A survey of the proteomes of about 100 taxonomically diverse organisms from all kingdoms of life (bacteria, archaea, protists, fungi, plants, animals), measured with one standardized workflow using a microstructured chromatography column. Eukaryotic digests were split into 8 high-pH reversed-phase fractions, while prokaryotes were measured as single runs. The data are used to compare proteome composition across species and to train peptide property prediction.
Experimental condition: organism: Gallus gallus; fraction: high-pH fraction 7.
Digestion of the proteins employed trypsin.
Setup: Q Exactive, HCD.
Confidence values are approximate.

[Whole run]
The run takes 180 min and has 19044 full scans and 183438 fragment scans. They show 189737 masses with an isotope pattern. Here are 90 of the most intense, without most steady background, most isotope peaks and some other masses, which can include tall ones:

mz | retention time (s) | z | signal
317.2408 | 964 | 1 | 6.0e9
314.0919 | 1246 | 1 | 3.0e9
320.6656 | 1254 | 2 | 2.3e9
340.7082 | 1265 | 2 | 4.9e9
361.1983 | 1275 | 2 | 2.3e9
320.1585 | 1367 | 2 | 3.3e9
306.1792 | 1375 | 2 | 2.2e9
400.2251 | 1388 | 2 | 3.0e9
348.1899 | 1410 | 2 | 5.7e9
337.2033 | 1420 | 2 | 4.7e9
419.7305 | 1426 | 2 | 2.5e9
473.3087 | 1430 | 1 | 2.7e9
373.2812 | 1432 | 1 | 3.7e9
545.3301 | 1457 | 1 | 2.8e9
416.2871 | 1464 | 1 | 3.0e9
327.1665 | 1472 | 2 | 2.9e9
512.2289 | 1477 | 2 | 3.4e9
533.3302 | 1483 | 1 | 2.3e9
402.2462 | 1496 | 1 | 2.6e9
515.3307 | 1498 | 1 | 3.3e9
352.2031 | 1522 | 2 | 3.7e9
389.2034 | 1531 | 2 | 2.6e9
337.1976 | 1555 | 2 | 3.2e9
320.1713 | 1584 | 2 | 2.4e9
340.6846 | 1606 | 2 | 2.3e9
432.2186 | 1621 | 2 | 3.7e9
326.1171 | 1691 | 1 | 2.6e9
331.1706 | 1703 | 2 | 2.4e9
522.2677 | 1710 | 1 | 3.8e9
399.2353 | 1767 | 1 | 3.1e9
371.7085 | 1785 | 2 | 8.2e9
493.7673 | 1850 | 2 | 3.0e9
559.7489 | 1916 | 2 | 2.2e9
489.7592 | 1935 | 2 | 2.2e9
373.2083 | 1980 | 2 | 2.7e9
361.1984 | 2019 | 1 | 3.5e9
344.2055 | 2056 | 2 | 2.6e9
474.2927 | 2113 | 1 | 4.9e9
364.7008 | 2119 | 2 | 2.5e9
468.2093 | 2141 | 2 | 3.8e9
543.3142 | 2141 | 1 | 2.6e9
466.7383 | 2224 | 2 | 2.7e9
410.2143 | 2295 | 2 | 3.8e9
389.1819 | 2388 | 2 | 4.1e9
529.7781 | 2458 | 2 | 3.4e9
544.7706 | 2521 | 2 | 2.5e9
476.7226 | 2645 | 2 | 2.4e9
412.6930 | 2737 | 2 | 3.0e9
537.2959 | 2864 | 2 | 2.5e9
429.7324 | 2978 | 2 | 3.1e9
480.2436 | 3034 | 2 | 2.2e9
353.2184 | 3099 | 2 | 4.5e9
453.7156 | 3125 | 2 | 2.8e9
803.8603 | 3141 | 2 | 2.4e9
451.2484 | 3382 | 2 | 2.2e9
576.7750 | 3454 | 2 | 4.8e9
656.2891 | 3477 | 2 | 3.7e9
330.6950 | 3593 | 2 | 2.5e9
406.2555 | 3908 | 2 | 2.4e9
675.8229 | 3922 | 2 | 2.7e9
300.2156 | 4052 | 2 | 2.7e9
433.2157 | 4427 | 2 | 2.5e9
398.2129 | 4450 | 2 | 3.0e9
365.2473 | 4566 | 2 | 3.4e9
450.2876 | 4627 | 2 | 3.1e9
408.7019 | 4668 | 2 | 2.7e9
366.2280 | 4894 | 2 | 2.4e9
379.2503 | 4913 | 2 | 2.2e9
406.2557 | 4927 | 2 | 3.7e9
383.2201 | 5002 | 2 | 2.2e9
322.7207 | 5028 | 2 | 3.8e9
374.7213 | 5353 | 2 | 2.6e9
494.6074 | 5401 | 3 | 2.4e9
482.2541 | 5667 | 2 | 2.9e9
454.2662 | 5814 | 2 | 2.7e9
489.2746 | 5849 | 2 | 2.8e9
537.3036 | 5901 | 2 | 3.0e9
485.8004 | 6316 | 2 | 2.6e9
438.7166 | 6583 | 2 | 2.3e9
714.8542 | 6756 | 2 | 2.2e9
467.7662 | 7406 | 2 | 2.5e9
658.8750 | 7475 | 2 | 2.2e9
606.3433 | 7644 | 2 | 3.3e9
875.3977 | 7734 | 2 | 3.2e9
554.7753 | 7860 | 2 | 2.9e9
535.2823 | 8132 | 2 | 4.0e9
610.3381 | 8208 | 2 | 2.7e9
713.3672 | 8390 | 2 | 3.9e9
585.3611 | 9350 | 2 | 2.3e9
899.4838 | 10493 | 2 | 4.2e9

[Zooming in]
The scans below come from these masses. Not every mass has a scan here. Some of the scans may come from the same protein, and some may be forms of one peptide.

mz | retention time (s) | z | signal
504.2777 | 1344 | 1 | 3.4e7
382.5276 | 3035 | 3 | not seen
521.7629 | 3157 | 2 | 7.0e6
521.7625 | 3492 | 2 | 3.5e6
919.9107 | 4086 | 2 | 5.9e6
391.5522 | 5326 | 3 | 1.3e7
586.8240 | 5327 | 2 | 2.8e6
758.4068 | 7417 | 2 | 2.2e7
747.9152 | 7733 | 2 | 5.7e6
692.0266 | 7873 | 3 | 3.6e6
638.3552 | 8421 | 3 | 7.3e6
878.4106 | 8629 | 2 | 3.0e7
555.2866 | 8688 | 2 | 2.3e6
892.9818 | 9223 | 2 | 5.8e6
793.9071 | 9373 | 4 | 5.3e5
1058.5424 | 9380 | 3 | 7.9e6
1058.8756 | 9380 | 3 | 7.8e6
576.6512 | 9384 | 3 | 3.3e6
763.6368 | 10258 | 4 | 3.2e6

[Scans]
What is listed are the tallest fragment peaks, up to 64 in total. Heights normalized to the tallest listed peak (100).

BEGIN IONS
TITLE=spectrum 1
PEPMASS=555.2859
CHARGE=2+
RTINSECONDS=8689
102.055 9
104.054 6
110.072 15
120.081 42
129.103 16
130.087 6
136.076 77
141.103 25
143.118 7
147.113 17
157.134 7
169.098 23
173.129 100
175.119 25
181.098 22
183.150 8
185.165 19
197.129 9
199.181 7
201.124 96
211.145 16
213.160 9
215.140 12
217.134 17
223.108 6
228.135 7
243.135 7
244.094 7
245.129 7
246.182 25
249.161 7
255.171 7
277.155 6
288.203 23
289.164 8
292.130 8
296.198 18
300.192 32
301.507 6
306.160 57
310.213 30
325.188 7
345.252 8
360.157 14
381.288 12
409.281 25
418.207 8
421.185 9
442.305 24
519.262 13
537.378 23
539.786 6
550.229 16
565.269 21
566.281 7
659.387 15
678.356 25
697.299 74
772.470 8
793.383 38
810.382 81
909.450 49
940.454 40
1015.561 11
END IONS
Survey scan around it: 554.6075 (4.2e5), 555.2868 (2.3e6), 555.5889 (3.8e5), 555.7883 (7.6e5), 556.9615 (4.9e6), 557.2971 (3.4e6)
Top hit: SLVLFEDMR
Match probability: 0.99
From: Glutamine--tRNA ligase (RCJMB04_22h1, Q5F3C0)
Ion assignments: 175.12 (y1+), 306.16 (y2+), 421.19 (y3+), 550.23 (y4+), 697.30 (y5+), 810.38 (y6+), 909.45 (y7+), 201.12 (b2+), 300.19 (b3+), 173.13 (a2+), 185.17 (int(LV-CO)), 213.16 (int(LV)), 102.06 (immonium E), 104.05 (immonium M), 120.08 (immonium F)

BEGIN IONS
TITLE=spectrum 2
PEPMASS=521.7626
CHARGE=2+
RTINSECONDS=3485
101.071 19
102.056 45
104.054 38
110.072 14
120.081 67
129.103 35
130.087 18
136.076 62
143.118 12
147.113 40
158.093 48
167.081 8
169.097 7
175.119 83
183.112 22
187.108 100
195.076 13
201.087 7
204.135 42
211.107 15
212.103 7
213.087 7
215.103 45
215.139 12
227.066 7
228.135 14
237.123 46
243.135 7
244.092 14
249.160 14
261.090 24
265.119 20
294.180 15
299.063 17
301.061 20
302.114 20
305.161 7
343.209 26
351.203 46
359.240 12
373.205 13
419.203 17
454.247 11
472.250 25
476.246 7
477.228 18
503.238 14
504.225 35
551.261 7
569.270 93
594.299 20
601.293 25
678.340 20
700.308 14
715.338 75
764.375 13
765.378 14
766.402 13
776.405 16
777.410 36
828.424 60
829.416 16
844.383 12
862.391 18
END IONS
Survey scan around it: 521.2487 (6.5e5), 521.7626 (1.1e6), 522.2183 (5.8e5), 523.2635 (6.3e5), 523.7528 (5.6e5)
Top hit: DVLNEQ[Deamidated]APR
Match probability: 0.99
From: Glutamine--tRNA ligase (RCJMB04_22h1, Q5F3C0)
Ion assignments: 175.12 (y1+), 343.21 (y3+), 472.25 (y4+), 601.29 (y5+), 715.34 (y6+), 828.42 (y7+), 215.10 (b2+), 700.31 (b6+), 158.09 (y1-NH3+), 187.11 (a2+), 102.06 (immonium E)

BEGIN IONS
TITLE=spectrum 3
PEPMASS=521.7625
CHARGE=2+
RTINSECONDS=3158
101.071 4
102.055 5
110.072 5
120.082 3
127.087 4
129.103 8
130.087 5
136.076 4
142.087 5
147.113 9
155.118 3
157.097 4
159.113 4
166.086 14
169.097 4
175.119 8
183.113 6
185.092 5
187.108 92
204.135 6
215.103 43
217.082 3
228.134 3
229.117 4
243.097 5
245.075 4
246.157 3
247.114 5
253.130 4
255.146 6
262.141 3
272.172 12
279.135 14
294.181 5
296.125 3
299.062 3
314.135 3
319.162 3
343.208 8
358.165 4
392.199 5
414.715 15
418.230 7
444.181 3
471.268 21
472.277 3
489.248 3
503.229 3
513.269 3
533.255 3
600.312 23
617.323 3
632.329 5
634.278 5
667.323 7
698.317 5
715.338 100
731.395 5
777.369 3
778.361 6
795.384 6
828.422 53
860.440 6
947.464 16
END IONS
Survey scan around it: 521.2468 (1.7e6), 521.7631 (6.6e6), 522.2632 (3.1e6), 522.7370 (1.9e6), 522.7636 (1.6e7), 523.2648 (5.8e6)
The same precursor as scan 2, but 5 min earlier. A modification may sit on another residue here, which would move the fragments between the two sites. Recurring here: scan 2's b2+, y1+, y3+, y6+ and y7+.
Top hit: DVLN[Deamidated]EQAPR
Match probability: 0.99
From: Glutamine--tRNA ligase (RCJMB04_22h1, Q5F3C0)
Ion assignments: 175.12 (y1+), 272.17 (y2+), 343.21 (y3+), 471.27 (y4+), 600.31 (y5+), 715.34 (y6+), 828.42 (y7+), 414.72 (y7++), 215.10 (b2+), 255.15 (y2-NH3+), 698.32 (y6-NH3+), 187.11 (a2+), 169.10 (int(AP)), 217.08 (int(N[Deamidated]E-CO)), 229.12 (int(LN[Deamidated])), 245.08 (int(N[Deamidated]E)), 101.07 (immonium Q), 102.06 (immonium E)

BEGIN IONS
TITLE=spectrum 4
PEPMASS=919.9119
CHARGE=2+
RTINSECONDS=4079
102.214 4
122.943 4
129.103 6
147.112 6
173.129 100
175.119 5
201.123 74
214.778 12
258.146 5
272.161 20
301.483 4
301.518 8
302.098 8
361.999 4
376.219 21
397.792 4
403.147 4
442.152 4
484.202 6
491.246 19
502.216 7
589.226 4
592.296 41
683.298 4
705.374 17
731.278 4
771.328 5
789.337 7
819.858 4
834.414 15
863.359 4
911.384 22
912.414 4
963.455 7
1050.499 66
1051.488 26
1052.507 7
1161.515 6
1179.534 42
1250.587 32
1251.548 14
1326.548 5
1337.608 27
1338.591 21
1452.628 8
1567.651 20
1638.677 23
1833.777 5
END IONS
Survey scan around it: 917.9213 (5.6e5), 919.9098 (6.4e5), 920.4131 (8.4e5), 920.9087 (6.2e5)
Top hit: SIADDSAESEEITDTQK
Match probability: 0.99
From: cAMP-responsive element modulator (CREM, A0A1D5PT13)
Ion assignments: 147.11 (y1+), 376.22 (y3+), 491.25 (y4+), 592.30 (y5+), 705.37 (y6+), 834.41 (y7+), 963.46 (y8+), 1050.50 (y9+), 1179.53 (y10+), 1250.59 (y11+), 1337.61 (y12+), 1452.63 (y13+), 1567.65 (y14+), 1638.68 (y15+), 819.86 (y15++), 201.12 (b2+), 272.16 (b3+), 502.22 (b5+), 789.34 (b8+), 129.10 (y1-H2O+), 258.15 (y2-NH3+), 1161.52 (y10-H2O+), 484.20 (b5-H2O+), 771.33 (b8-H2O+), 173.13 (a2+), 911.38 (precursor-NH3++), 302.10 (int(ADD)), 403.15 (int(DSAE))

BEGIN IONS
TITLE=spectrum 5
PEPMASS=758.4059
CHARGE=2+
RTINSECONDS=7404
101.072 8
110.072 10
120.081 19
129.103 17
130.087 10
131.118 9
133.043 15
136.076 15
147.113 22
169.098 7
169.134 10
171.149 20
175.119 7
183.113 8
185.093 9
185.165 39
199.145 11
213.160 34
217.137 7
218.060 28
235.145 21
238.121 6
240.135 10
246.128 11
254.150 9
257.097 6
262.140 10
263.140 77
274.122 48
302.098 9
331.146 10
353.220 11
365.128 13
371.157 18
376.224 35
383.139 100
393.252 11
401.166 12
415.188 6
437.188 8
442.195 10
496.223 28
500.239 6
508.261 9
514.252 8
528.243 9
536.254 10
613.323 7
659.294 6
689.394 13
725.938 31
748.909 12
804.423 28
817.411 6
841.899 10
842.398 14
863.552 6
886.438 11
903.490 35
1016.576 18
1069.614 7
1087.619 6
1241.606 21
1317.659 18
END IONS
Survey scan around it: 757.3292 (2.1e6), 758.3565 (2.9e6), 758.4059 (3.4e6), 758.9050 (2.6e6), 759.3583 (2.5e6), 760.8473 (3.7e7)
Top hit: VVDDALVDSSVLGAR
Match probability: 0.99
From: Glutamine--tRNA ligase (RCJMB04_22h1, Q5F3C0)
Ion assignments: 175.12 (y1+), 689.39 (y7+), 804.42 (y8+), 903.49 (y9+), 1016.58 (y10+), 1087.62 (y11+), 1317.66 (y13+), 199.15 (b2+), 500.24 (b5+), 613.32 (b6+), 1069.61 (y11-H2O+), 171.15 (a2+)

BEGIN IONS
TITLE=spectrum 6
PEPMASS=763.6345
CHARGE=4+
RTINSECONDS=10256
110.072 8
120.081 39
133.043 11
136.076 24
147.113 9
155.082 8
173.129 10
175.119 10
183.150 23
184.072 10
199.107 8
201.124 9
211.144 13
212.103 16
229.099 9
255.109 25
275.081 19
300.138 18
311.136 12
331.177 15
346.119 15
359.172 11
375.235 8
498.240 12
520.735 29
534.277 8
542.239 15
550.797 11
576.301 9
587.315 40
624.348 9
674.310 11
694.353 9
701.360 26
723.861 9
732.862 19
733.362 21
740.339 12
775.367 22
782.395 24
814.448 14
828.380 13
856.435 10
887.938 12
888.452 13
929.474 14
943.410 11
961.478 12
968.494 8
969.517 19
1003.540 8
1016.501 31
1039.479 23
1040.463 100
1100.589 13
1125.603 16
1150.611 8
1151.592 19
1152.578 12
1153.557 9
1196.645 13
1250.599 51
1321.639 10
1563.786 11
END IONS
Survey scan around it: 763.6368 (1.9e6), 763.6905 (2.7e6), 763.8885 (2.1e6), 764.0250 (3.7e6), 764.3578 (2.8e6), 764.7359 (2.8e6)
Top hit: LFLHK[Carboxymethyl]NPEDPSEVPGGFLSDLNPDSLR
Match probability: 0.35
From: Glutamine--tRNA ligase (RCJMB04_22h1, Q5F3C0), if the peptide is right
Ion assignments: 175.12 (y1+), 375.24 (y3+), 587.32 (y5+), 701.36 (y6+), 814.45 (y7+), 929.47 (y8+), 1016.50 (y9+), 1152.58 (b9+), 733.36 (b12++), 212.10 (int(PGG)), 359.17 (int(PGGF)), 110.07 (immonium H), 120.08 (immonium F)

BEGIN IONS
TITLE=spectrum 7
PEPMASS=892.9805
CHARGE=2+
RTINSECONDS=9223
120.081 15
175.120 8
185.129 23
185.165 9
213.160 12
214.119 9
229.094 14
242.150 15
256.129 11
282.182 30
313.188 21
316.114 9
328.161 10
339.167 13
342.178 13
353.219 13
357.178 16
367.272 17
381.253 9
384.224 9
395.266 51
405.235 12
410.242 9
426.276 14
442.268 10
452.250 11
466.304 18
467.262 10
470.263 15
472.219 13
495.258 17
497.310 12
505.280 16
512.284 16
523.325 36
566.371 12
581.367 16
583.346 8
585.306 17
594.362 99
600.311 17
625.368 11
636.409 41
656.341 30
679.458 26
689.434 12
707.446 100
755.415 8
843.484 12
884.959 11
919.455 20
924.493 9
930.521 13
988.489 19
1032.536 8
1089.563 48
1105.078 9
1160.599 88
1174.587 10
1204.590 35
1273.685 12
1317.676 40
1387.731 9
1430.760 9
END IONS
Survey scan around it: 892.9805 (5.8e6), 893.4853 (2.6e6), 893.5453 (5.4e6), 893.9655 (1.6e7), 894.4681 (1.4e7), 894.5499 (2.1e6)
Top hit: LAVNNIAGIEE[Carbamidomethyl]VNMIK
Match probability: 0.40
Also possible: LAVNNIAGIE[Carbamidomethyl]EVNMIK (confidence 0.35)
The doubt is over which residue is modified.
From: Transcription factor BTF3 homolog 4 (BTF3L4, Q5ZJG3), if the peptide is right
Ion assignments for the leading candidate: 505.28 (y4+), 919.46 (y7+), 1032.54 (y8+), 1089.56 (y9+), 1160.60 (y10+), 1273.69 (y11+), 1387.73 (y12+), 185.13 (b2+), 512.28 (b5+), 625.37 (b6+), 495.26 (b5-NH3+), 242.15 (int(IAG)), 328.16 (int(VNN)), 342.18 (int(NNI))

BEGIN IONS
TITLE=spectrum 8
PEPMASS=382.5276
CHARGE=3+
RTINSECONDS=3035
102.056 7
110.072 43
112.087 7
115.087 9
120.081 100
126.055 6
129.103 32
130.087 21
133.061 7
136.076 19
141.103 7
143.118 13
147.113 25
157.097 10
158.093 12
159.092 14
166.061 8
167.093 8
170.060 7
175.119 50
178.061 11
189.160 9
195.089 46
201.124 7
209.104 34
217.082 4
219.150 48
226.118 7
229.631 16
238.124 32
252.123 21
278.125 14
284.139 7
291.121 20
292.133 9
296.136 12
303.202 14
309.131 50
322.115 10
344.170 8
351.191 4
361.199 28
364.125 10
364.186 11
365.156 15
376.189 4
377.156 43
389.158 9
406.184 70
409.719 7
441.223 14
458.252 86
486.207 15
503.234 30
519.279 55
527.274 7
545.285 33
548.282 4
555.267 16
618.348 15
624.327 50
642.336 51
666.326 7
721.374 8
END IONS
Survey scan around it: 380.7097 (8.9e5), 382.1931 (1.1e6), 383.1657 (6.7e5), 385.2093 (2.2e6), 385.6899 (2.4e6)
Top hit: GHNPPPSPWR at M+1
Match probability: 0.99
From: Glutamine--tRNA ligase (RCJMB04_22h1, Q5F3C0)
Ion assignments: 175.12 (y1+), 361.20 (y2+), 458.25 (y3+), 229.63 (y3++), 545.29 (y4+), 642.34 (y5+), 195.09 (b2+), 309.13 (b3+), 406.18 (b4+), 503.23 (b5+), 252.12 (b5++), 344.17 (b7++), 158.09 (y1-NH3+), 441.22 (y3-NH3+), 527.27 (y4-H2O+), 624.33 (y5-H2O+), 721.37 (y6-H2O+), 409.72 (y7-H2O++), 291.12 (b3-H2O+), 389.16 (b4-NH3+), 486.21 (b5-NH3+), 292.13 (b6-NH3++), 167.09 (a2+), 376.19 (precursor-H2O+++), 284.14 (int(PW)), 110.07 (immonium H), 112.09 (immonium R-NH3), 159.09 (immonium W)

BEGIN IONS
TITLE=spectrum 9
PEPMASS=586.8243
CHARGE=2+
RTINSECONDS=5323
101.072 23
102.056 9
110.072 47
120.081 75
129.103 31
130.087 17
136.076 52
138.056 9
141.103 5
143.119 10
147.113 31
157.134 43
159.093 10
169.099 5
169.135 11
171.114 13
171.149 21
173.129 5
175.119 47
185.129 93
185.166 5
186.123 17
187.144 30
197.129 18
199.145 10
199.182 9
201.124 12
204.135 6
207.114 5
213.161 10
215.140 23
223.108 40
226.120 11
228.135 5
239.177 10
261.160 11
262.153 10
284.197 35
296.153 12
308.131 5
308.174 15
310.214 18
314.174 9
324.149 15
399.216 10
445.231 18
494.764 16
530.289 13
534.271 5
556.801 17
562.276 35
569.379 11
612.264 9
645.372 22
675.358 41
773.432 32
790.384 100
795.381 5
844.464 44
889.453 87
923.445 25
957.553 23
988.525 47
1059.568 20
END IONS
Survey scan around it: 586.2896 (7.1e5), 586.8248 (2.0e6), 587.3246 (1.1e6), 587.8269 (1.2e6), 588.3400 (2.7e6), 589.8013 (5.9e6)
Top hit: IAVVDIYHSR
Match probability: 0.99
From: Transcriptional adapter 2-alpha (TADA2A, Q5ZJF3)
Ion assignments: 175.12 (y1+), 262.15 (y2+), 399.22 (y3+), 562.28 (y4+), 675.36 (y5+), 790.38 (y6+), 889.45 (y7+), 445.23 (y7++), 988.53 (y8+), 494.76 (y8++), 1059.57 (y9+), 530.29 (y9++), 185.13 (b2+), 284.20 (b3+), 157.13 (a2+), 143.12 (int(AV-CO)), 171.11 (int(AV)), 171.15 (int(VV-CO)), 199.15 (int(VV)), 314.17 (int(VVD)), 110.07 (immonium H), 136.08 (immonium Y)
Probably co-isolated: LTLAQTNAALR, charge 2, m/z 586.34; its peaks: 215.14 (b2+), 645.37 (y6+), 773.43 (y7+), 844.46 (y8+), 957.55 (y9+)

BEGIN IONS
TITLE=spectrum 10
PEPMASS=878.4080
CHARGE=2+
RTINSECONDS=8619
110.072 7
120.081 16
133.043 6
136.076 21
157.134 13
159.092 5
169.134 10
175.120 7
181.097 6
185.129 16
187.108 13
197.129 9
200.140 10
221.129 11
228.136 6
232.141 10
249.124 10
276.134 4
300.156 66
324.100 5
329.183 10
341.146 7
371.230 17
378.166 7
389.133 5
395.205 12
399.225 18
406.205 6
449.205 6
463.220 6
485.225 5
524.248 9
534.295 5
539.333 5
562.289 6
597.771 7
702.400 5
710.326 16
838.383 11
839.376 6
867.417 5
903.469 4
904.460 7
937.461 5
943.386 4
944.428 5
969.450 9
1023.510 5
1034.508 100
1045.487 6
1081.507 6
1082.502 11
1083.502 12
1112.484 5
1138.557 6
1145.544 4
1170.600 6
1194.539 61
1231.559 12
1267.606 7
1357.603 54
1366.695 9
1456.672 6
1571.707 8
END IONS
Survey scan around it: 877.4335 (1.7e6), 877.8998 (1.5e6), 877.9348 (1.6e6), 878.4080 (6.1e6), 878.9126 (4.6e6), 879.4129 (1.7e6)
Top hit: ALDVYC[Carbamidomethyl]PVQWEYGR
Match probability: 0.99
From: Glutamine--tRNA ligase (RCJMB04_22h1, Q5F3C0)
Ion assignments: 175.12 (y1+), 232.14 (y2+), 395.21 (y3+), 524.25 (y4+), 710.33 (y5+), 838.38 (y6+), 937.46 (y7+), 1034.51 (y8+), 1194.54 (y9+), 597.77 (y9++), 1357.60 (y10+), 1456.67 (y11+), 1571.71 (y12+), 185.13 (b2+), 300.16 (b3+), 399.23 (b4+), 562.29 (b5+), 157.13 (a2+), 371.23 (a4+), 534.30 (a5+), 169.13 (int(PV-CO)), 197.13 (int(PV)), 200.14 (int(VQ-CO)), 228.14 (int(VQ)), 324.10 (int(YC[Carbamidomethyl])), 378.17 (int(DVY)), 133.04 (immonium C(cam)), 136.08 (immonium Y), 159.09 (immonium W)

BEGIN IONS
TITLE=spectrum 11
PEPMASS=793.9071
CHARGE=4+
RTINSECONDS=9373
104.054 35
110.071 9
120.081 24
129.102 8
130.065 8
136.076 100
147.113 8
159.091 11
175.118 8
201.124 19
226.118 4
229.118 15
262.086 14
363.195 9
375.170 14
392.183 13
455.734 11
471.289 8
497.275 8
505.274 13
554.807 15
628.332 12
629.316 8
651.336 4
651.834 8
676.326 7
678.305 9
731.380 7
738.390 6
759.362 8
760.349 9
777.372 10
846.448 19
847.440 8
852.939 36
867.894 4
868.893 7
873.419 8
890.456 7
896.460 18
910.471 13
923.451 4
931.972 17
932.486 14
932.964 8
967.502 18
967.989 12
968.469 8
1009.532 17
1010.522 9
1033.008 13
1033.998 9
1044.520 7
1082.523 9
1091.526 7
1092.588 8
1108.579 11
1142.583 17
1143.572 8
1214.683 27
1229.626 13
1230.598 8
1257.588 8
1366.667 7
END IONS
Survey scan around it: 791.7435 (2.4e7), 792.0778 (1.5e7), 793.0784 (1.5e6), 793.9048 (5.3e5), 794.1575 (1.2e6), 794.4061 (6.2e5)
Top hit: TPTTNLPQGVVMAASPGALHSPQQLAEEATR
Match probability: 0.90
From: cAMP-responsive element modulator (CREM, A0A1D5PT13)
Ion assignments: 175.12 (y1+), 676.33 (y6+), 1142.58 (y10+), 1229.63 (y11+), 1366.67 (y12+), 852.94 (y16++), 896.46 (y17++), 931.97 (y18++), 967.50 (y19++), 1033.01 (y20++), 1082.52 (y21++), 628.33 (b6+), 910.47 (b9+), 1009.53 (b10+), 1108.58 (b11+), 731.38 (y13-H2O++), 923.45 (y18-NH3++), 226.12 (int(PGA)), 104.05 (immonium M), 110.07 (immonium H)

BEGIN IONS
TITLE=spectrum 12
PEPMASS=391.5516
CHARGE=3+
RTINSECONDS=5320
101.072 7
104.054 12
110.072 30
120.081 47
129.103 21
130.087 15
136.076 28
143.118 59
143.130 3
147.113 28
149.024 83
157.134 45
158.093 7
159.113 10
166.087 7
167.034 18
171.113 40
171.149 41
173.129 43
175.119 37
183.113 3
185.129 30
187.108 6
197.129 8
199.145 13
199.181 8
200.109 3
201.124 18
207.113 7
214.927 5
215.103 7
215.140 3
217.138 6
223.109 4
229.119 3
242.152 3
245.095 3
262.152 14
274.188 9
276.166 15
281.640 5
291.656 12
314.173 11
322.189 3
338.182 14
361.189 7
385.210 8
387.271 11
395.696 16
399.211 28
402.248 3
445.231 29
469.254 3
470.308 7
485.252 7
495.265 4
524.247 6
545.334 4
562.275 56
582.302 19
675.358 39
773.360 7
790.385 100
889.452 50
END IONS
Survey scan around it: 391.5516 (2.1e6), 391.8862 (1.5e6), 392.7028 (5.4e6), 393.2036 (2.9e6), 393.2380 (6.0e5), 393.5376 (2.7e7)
The same neutral mass as scan 9, in a different charge state and at about the same time. Shared peaks include scan 9's y1+, y2+, y3+, y4+, y5+, y6+, y7+ and y7++.
Top hit: IAVVDIYHSR
Match probability: 0.99
From: Transcriptional adapter 2-alpha (TADA2A, Q5ZJF3)
Ion assignments: 175.12 (y1+), 262.15 (y2+), 399.21 (y3+), 200.11 (y3++), 562.28 (y4+), 281.64 (y4++), 675.36 (y5+), 338.18 (y5++), 790.39 (y6+), 395.70 (y6++), 889.45 (y7+), 445.23 (y7++), 185.13 (b2+), 158.09 (y1-NH3+), 773.36 (y6-NH3+), 157.13 (a2+), 143.12 (int(AV-CO)), 171.11 (int(AV)), 171.15 (int(VV-CO)), 187.11 (int(VD-CO)), 199.15 (int(VV)), 201.12 (int(DI-CO)), 215.10 (int(VD)), 229.12 (int(DI)), 314.17 (int(VVD)), 385.21 (int(AVVD)), 110.07 (immonium H), 136.08 (immonium Y)

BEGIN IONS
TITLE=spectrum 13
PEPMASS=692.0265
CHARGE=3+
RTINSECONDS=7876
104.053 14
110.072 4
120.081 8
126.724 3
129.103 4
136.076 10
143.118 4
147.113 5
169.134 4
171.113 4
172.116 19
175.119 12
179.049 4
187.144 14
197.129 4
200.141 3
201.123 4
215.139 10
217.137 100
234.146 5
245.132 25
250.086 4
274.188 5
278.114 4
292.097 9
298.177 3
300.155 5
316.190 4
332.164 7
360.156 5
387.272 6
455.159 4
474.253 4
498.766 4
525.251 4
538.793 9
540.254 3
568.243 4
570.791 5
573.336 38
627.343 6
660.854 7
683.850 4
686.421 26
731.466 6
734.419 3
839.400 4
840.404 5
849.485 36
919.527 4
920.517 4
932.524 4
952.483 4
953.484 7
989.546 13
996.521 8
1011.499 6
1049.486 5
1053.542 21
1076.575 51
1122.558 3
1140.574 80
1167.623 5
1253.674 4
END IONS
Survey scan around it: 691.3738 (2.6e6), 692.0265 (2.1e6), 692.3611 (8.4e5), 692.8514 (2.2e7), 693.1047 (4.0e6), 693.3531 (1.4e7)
Top hit: no confident match

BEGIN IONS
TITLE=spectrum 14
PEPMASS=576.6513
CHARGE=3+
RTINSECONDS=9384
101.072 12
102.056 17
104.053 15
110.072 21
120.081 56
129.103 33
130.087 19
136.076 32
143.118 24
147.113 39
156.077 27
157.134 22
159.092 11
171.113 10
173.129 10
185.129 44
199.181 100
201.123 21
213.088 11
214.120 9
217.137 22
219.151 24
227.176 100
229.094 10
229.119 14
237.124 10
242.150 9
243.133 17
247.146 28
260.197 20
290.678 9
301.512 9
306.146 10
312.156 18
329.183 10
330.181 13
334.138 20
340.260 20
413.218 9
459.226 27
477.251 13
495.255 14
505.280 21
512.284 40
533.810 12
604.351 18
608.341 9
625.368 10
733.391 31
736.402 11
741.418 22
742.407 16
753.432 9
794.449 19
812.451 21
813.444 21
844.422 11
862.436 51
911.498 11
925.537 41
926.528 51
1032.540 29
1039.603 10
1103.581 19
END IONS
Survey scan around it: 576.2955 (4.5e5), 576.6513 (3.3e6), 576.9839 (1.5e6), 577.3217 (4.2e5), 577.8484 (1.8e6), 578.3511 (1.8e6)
Top hit: LAVNNIAGIEEVNMIK
Match probability: 0.99
From: Transcription factor BTF3 homolog 4 (BTF3L4, Q5ZJG3)
Ion assignments: 147.11 (y1+), 260.20 (y2+), 505.28 (y4+), 604.35 (y5+), 733.39 (y6+), 862.44 (y7+), 1032.54 (y9+), 1103.58 (y10+), 185.13 (b2+), 512.28 (b5+), 625.37 (b6+), 753.43 (b8+), 129.10 (y1-H2O+), 130.09 (y1-NH3+), 844.42 (y7-H2O+), 495.26 (b5-NH3+), 608.34 (b6-NH3+), 736.40 (b8-NH3+), 157.13 (a2+), 242.15 (int(IAG)), 413.22 (int(NNIA)), 102.06 (immonium E), 104.05 (immonium M)

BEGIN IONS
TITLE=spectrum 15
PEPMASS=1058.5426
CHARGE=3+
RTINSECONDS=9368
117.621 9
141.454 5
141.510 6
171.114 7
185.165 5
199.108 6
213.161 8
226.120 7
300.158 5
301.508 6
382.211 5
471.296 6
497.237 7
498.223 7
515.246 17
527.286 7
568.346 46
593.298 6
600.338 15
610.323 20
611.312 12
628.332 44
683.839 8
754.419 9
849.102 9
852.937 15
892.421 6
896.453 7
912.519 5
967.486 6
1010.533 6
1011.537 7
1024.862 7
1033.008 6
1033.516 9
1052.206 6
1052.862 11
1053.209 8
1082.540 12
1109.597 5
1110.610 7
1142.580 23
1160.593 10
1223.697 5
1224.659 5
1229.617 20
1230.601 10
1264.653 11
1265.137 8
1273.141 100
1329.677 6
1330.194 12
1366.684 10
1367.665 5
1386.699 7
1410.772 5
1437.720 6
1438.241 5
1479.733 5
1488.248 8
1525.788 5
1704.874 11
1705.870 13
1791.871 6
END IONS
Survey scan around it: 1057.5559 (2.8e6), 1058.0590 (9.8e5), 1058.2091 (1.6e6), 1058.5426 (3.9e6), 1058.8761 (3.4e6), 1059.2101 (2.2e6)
Top hit: TPTTNLPQGVVMAASPGALHSPQQLAEEATR at M+1
Match probability: 0.99
From: cAMP-responsive element modulator (CREM, A0A1D5PT13)
Ion assignments: 1142.58 (y10+), 1229.62 (y11+), 1366.68 (y12+), 683.84 (y12++), 1479.73 (y13+), 1704.87 (y16+), 852.94 (y16++), 1791.87 (y17+), 896.45 (y17++), 967.49 (y19++), 1033.01 (y20++), 1082.54 (y21++), 1160.59 (y23++), 1273.14 (y25++), 1329.68 (y26++), 1386.70 (y27++), 199.11 (b2+), 300.16 (b3+), 515.25 (b5+), 628.33 (b6+), 1264.65 (y25-NH3++), 497.24 (b5-H2O+), 498.22 (b5-NH3+), 610.32 (b6-H2O+), 611.31 (b6-NH3+), 171.11 (a2+), 600.34 (a6+), 1052.21 (precursor-H2O+++), 226.12 (int(PQ)), 382.21 (int(PQGV)), 527.29 (int(PTTNL)), 1033.52 (y20++ isotope), 1705.87 (y16+ isotope)

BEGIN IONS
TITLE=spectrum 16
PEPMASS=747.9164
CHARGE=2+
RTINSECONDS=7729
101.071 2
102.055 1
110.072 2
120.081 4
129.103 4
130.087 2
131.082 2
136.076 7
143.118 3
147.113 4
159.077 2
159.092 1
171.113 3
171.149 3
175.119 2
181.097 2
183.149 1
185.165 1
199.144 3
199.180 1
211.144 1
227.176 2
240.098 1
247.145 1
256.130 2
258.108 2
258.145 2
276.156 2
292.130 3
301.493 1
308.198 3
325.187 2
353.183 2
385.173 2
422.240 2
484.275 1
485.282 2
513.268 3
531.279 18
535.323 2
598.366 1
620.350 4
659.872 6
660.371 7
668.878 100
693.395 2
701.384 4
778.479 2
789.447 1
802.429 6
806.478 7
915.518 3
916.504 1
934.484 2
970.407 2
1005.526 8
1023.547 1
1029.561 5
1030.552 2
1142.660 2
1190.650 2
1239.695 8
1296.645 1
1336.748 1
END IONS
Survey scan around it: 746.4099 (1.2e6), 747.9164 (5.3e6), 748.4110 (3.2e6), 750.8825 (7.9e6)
Top hit: SAPPLNLTGLPGTEK
Match probability: 0.90
From: Transcriptional adapter 2-alpha (TADA2A, Q5ZJF3)
Ion assignments: 147.11 (y1+), 276.16 (y2+), 531.28 (y5+), 701.38 (y7+), 802.43 (y8+), 915.52 (y9+), 1029.56 (y10+), 1239.70 (y12+), 620.35 (y12++), 1336.75 (y13+), 668.88 (y13++), 159.08 (b2+), 256.13 (b3+), 353.18 (b4+), 693.40 (b7+), 129.10 (y1-H2O+), 130.09 (y1-NH3+), 258.15 (y2-H2O+), 513.27 (y5-H2O+), 659.87 (y13-H2O++), 660.37 (y13-NH3++), 131.08 (a2+), 325.19 (a4+), 143.12 (int(GL-CO)), 171.11 (int(GL)), 183.15 (int(PL-CO)), 211.14 (int(PL)), 308.20 (int(PPL)), 385.17 (int(PGTE)), 422.24 (int(PPLN)), 535.32 (int(PPLNL)), 102.06 (immonium E)

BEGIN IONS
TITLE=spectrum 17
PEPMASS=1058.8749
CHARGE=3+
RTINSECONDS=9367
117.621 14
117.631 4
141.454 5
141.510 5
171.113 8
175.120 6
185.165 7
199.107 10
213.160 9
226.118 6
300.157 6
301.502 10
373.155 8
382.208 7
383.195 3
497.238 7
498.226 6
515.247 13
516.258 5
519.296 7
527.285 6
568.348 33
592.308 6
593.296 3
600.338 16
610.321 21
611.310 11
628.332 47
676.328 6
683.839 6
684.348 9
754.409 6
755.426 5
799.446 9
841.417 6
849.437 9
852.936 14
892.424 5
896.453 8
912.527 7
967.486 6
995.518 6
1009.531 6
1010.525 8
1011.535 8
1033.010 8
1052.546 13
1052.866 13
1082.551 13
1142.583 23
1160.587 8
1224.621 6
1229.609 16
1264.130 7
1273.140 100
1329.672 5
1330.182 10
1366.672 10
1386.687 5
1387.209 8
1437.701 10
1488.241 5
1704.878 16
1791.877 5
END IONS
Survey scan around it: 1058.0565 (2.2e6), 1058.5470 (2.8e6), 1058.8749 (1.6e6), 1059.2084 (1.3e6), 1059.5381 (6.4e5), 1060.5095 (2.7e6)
Top hit: TPTTNLPQGVVMAASPGALHSPQQLAEEATR at M+2
Match probability: 0.99
From: cAMP-responsive element modulator (CREM, A0A1D5PT13)
Ion assignments: 175.12 (y1+), 676.33 (y6+), 1142.58 (y10+), 1229.61 (y11+), 1366.67 (y12+), 683.84 (y12++), 1704.88 (y16+), 852.94 (y16++), 1791.88 (y17+), 896.45 (y17++), 967.49 (y19++), 1033.01 (y20++), 1082.55 (y21++), 1160.59 (y23++), 1224.62 (y24++), 1273.14 (y25++), 1329.67 (y26++), 1386.69 (y27++), 199.11 (b2+), 300.16 (b3+), 515.25 (b5+), 628.33 (b6+), 1009.53 (b10+), 1264.13 (y25-H2O++), 383.20 (b4-H2O+), 497.24 (b5-H2O+), 498.23 (b5-NH3+), 610.32 (b6-H2O+), 611.31 (b6-NH3+), 171.11 (a2+), 600.34 (a6+), 1052.55 (precursor-NH3+++), 226.12 (int(PQ)), 382.21 (int(PQGV)), 527.29 (int(PTTNL)), 1330.18 (y26++ isotope)

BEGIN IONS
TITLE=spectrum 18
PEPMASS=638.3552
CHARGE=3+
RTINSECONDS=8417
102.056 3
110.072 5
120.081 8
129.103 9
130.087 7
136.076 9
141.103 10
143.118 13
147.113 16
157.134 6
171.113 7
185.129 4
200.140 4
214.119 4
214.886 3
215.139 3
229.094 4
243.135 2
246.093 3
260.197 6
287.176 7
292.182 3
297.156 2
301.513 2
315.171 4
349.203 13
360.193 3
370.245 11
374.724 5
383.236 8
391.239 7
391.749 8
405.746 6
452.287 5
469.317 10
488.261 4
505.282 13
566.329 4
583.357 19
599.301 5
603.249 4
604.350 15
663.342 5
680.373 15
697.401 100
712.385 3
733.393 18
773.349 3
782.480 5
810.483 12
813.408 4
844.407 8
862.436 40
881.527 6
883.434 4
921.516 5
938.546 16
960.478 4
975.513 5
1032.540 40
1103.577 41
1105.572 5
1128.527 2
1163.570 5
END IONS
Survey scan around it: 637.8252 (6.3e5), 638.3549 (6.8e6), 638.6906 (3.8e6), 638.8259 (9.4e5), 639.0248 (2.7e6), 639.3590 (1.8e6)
Top hit: [Carbamidomethyl]-KLAVNNIAGIEEVNMIK
Match probability: 0.40
Also possible: K[Carbamidomethyl]LAVNNIAGIEEVNMIK (confidence 0.30)
The doubt is over which residue is modified.
From: Transcription factor BTF3 homolog 4 (BTF3L4, Q5ZJG3), if the peptide is right
Ion assignments for the leading candidate: 147.11 (y1+), 260.20 (y2+), 391.24 (y3+), 505.28 (y4+), 604.35 (y5+), 733.39 (y6+), 862.44 (y7+), 975.51 (y8+), 488.26 (y8++), 1032.54 (y9+), 1103.58 (y10+), 370.25 (b3+), 469.32 (b4+), 583.36 (b5+), 292.18 (b5++), 697.40 (b6+), 349.20 (b6++), 810.48 (b7+), 405.75 (b7++), 881.53 (b8+), 938.55 (b9+), 129.10 (y1-H2O+), 130.09 (y1-NH3+), 141.10 (b2-H2O++), 452.29 (b4-NH3+), 566.33 (b5-NH3+), 680.37 (b6-NH3+), 921.52 (b9-NH3+), 143.12 (int(AV-CO)), 157.13 (int(LA-CO)), 171.11 (int(AV)), 185.13 (int(LA)), 214.12 (int(VN)), 215.14 (int(IE-CO)), 229.09 (int(NN)), 243.14 (int(IE)), 246.09 (int(NM)), 102.06 (immonium E)

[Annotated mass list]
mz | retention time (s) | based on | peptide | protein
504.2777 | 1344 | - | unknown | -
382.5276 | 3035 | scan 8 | GHNPPPSPWR at M+1 | Glutamine--tRNA ligase (Q5F3C0)
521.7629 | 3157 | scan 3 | DVLN[Deamidated]EQAPR | Glutamine--tRNA ligase (Q5F3C0)
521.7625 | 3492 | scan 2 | DVLNEQ[Deamidated]APR | Glutamine--tRNA ligase (Q5F3C0)
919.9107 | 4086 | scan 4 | SIADDSAESEEITDTQK | CREM
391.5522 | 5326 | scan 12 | IAVVDIYHSR | TADA2A
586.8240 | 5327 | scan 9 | IAVVDIYHSR | TADA2A
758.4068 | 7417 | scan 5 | VVDDALVDSSVLGAR | Glutamine--tRNA ligase (Q5F3C0)
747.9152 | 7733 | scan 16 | SAPPLNLTGLPGTEK | TADA2A
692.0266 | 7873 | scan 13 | unknown | -
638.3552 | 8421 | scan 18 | [Carbamidomethyl]-KLAVNNIAGIEEVNMIK (only a guess) | BTF3L4, if the peptide is right
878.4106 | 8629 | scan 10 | ALDVYC[Carbamidomethyl]PVQWEYGR | Glutamine--tRNA ligase (Q5F3C0)
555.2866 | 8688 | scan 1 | SLVLFEDMR | Glutamine--tRNA ligase (Q5F3C0)
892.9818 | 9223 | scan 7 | LAVNNIAGIEE[Carbamidomethyl]VNMIK (only a guess) | BTF3L4, if the peptide is right
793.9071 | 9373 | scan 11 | TPTTNLPQGVVMAASPGALHSPQQLAEEATR | CREM
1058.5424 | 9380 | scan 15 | TPTTNLPQGVVMAASPGALHSPQQLAEEATR at M+1 | CREM
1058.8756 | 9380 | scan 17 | TPTTNLPQGVVMAASPGALHSPQQLAEEATR at M+2 | CREM
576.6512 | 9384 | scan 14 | LAVNNIAGIEEVNMIK | BTF3L4
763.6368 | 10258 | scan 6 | LFLHK[Carboxymethyl]NPEDPSEVPGGFLSDLNPDSLR (only a guess) | Glutamine--tRNA ligase (Q5F3C0), if the peptide is right

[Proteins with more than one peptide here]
- Scans 1, 2, 3, 5, 8 and 10: 5 peptides of Glutamine--tRNA ligase (RCJMB04_22h1, Q5F3C0). These scans cover residues 372-381, 388-396, 478-491, 564-572 and 727-741 of its 780 residues. Scan 6 may belong here too.
- Scans 4, 11, 15 and 17: 2 peptides of cAMP-responsive element modulator (CREM, A0A1D5PT13). These scans cover residues 58-74 and 207-237 of its 294 residues.
- Scans 9, 12 and 16: 2 peptides of Transcriptional adapter 2-alpha (TADA2A, Q5ZJF3). These scans cover residues 206-215 and 364-378 of its 446 residues.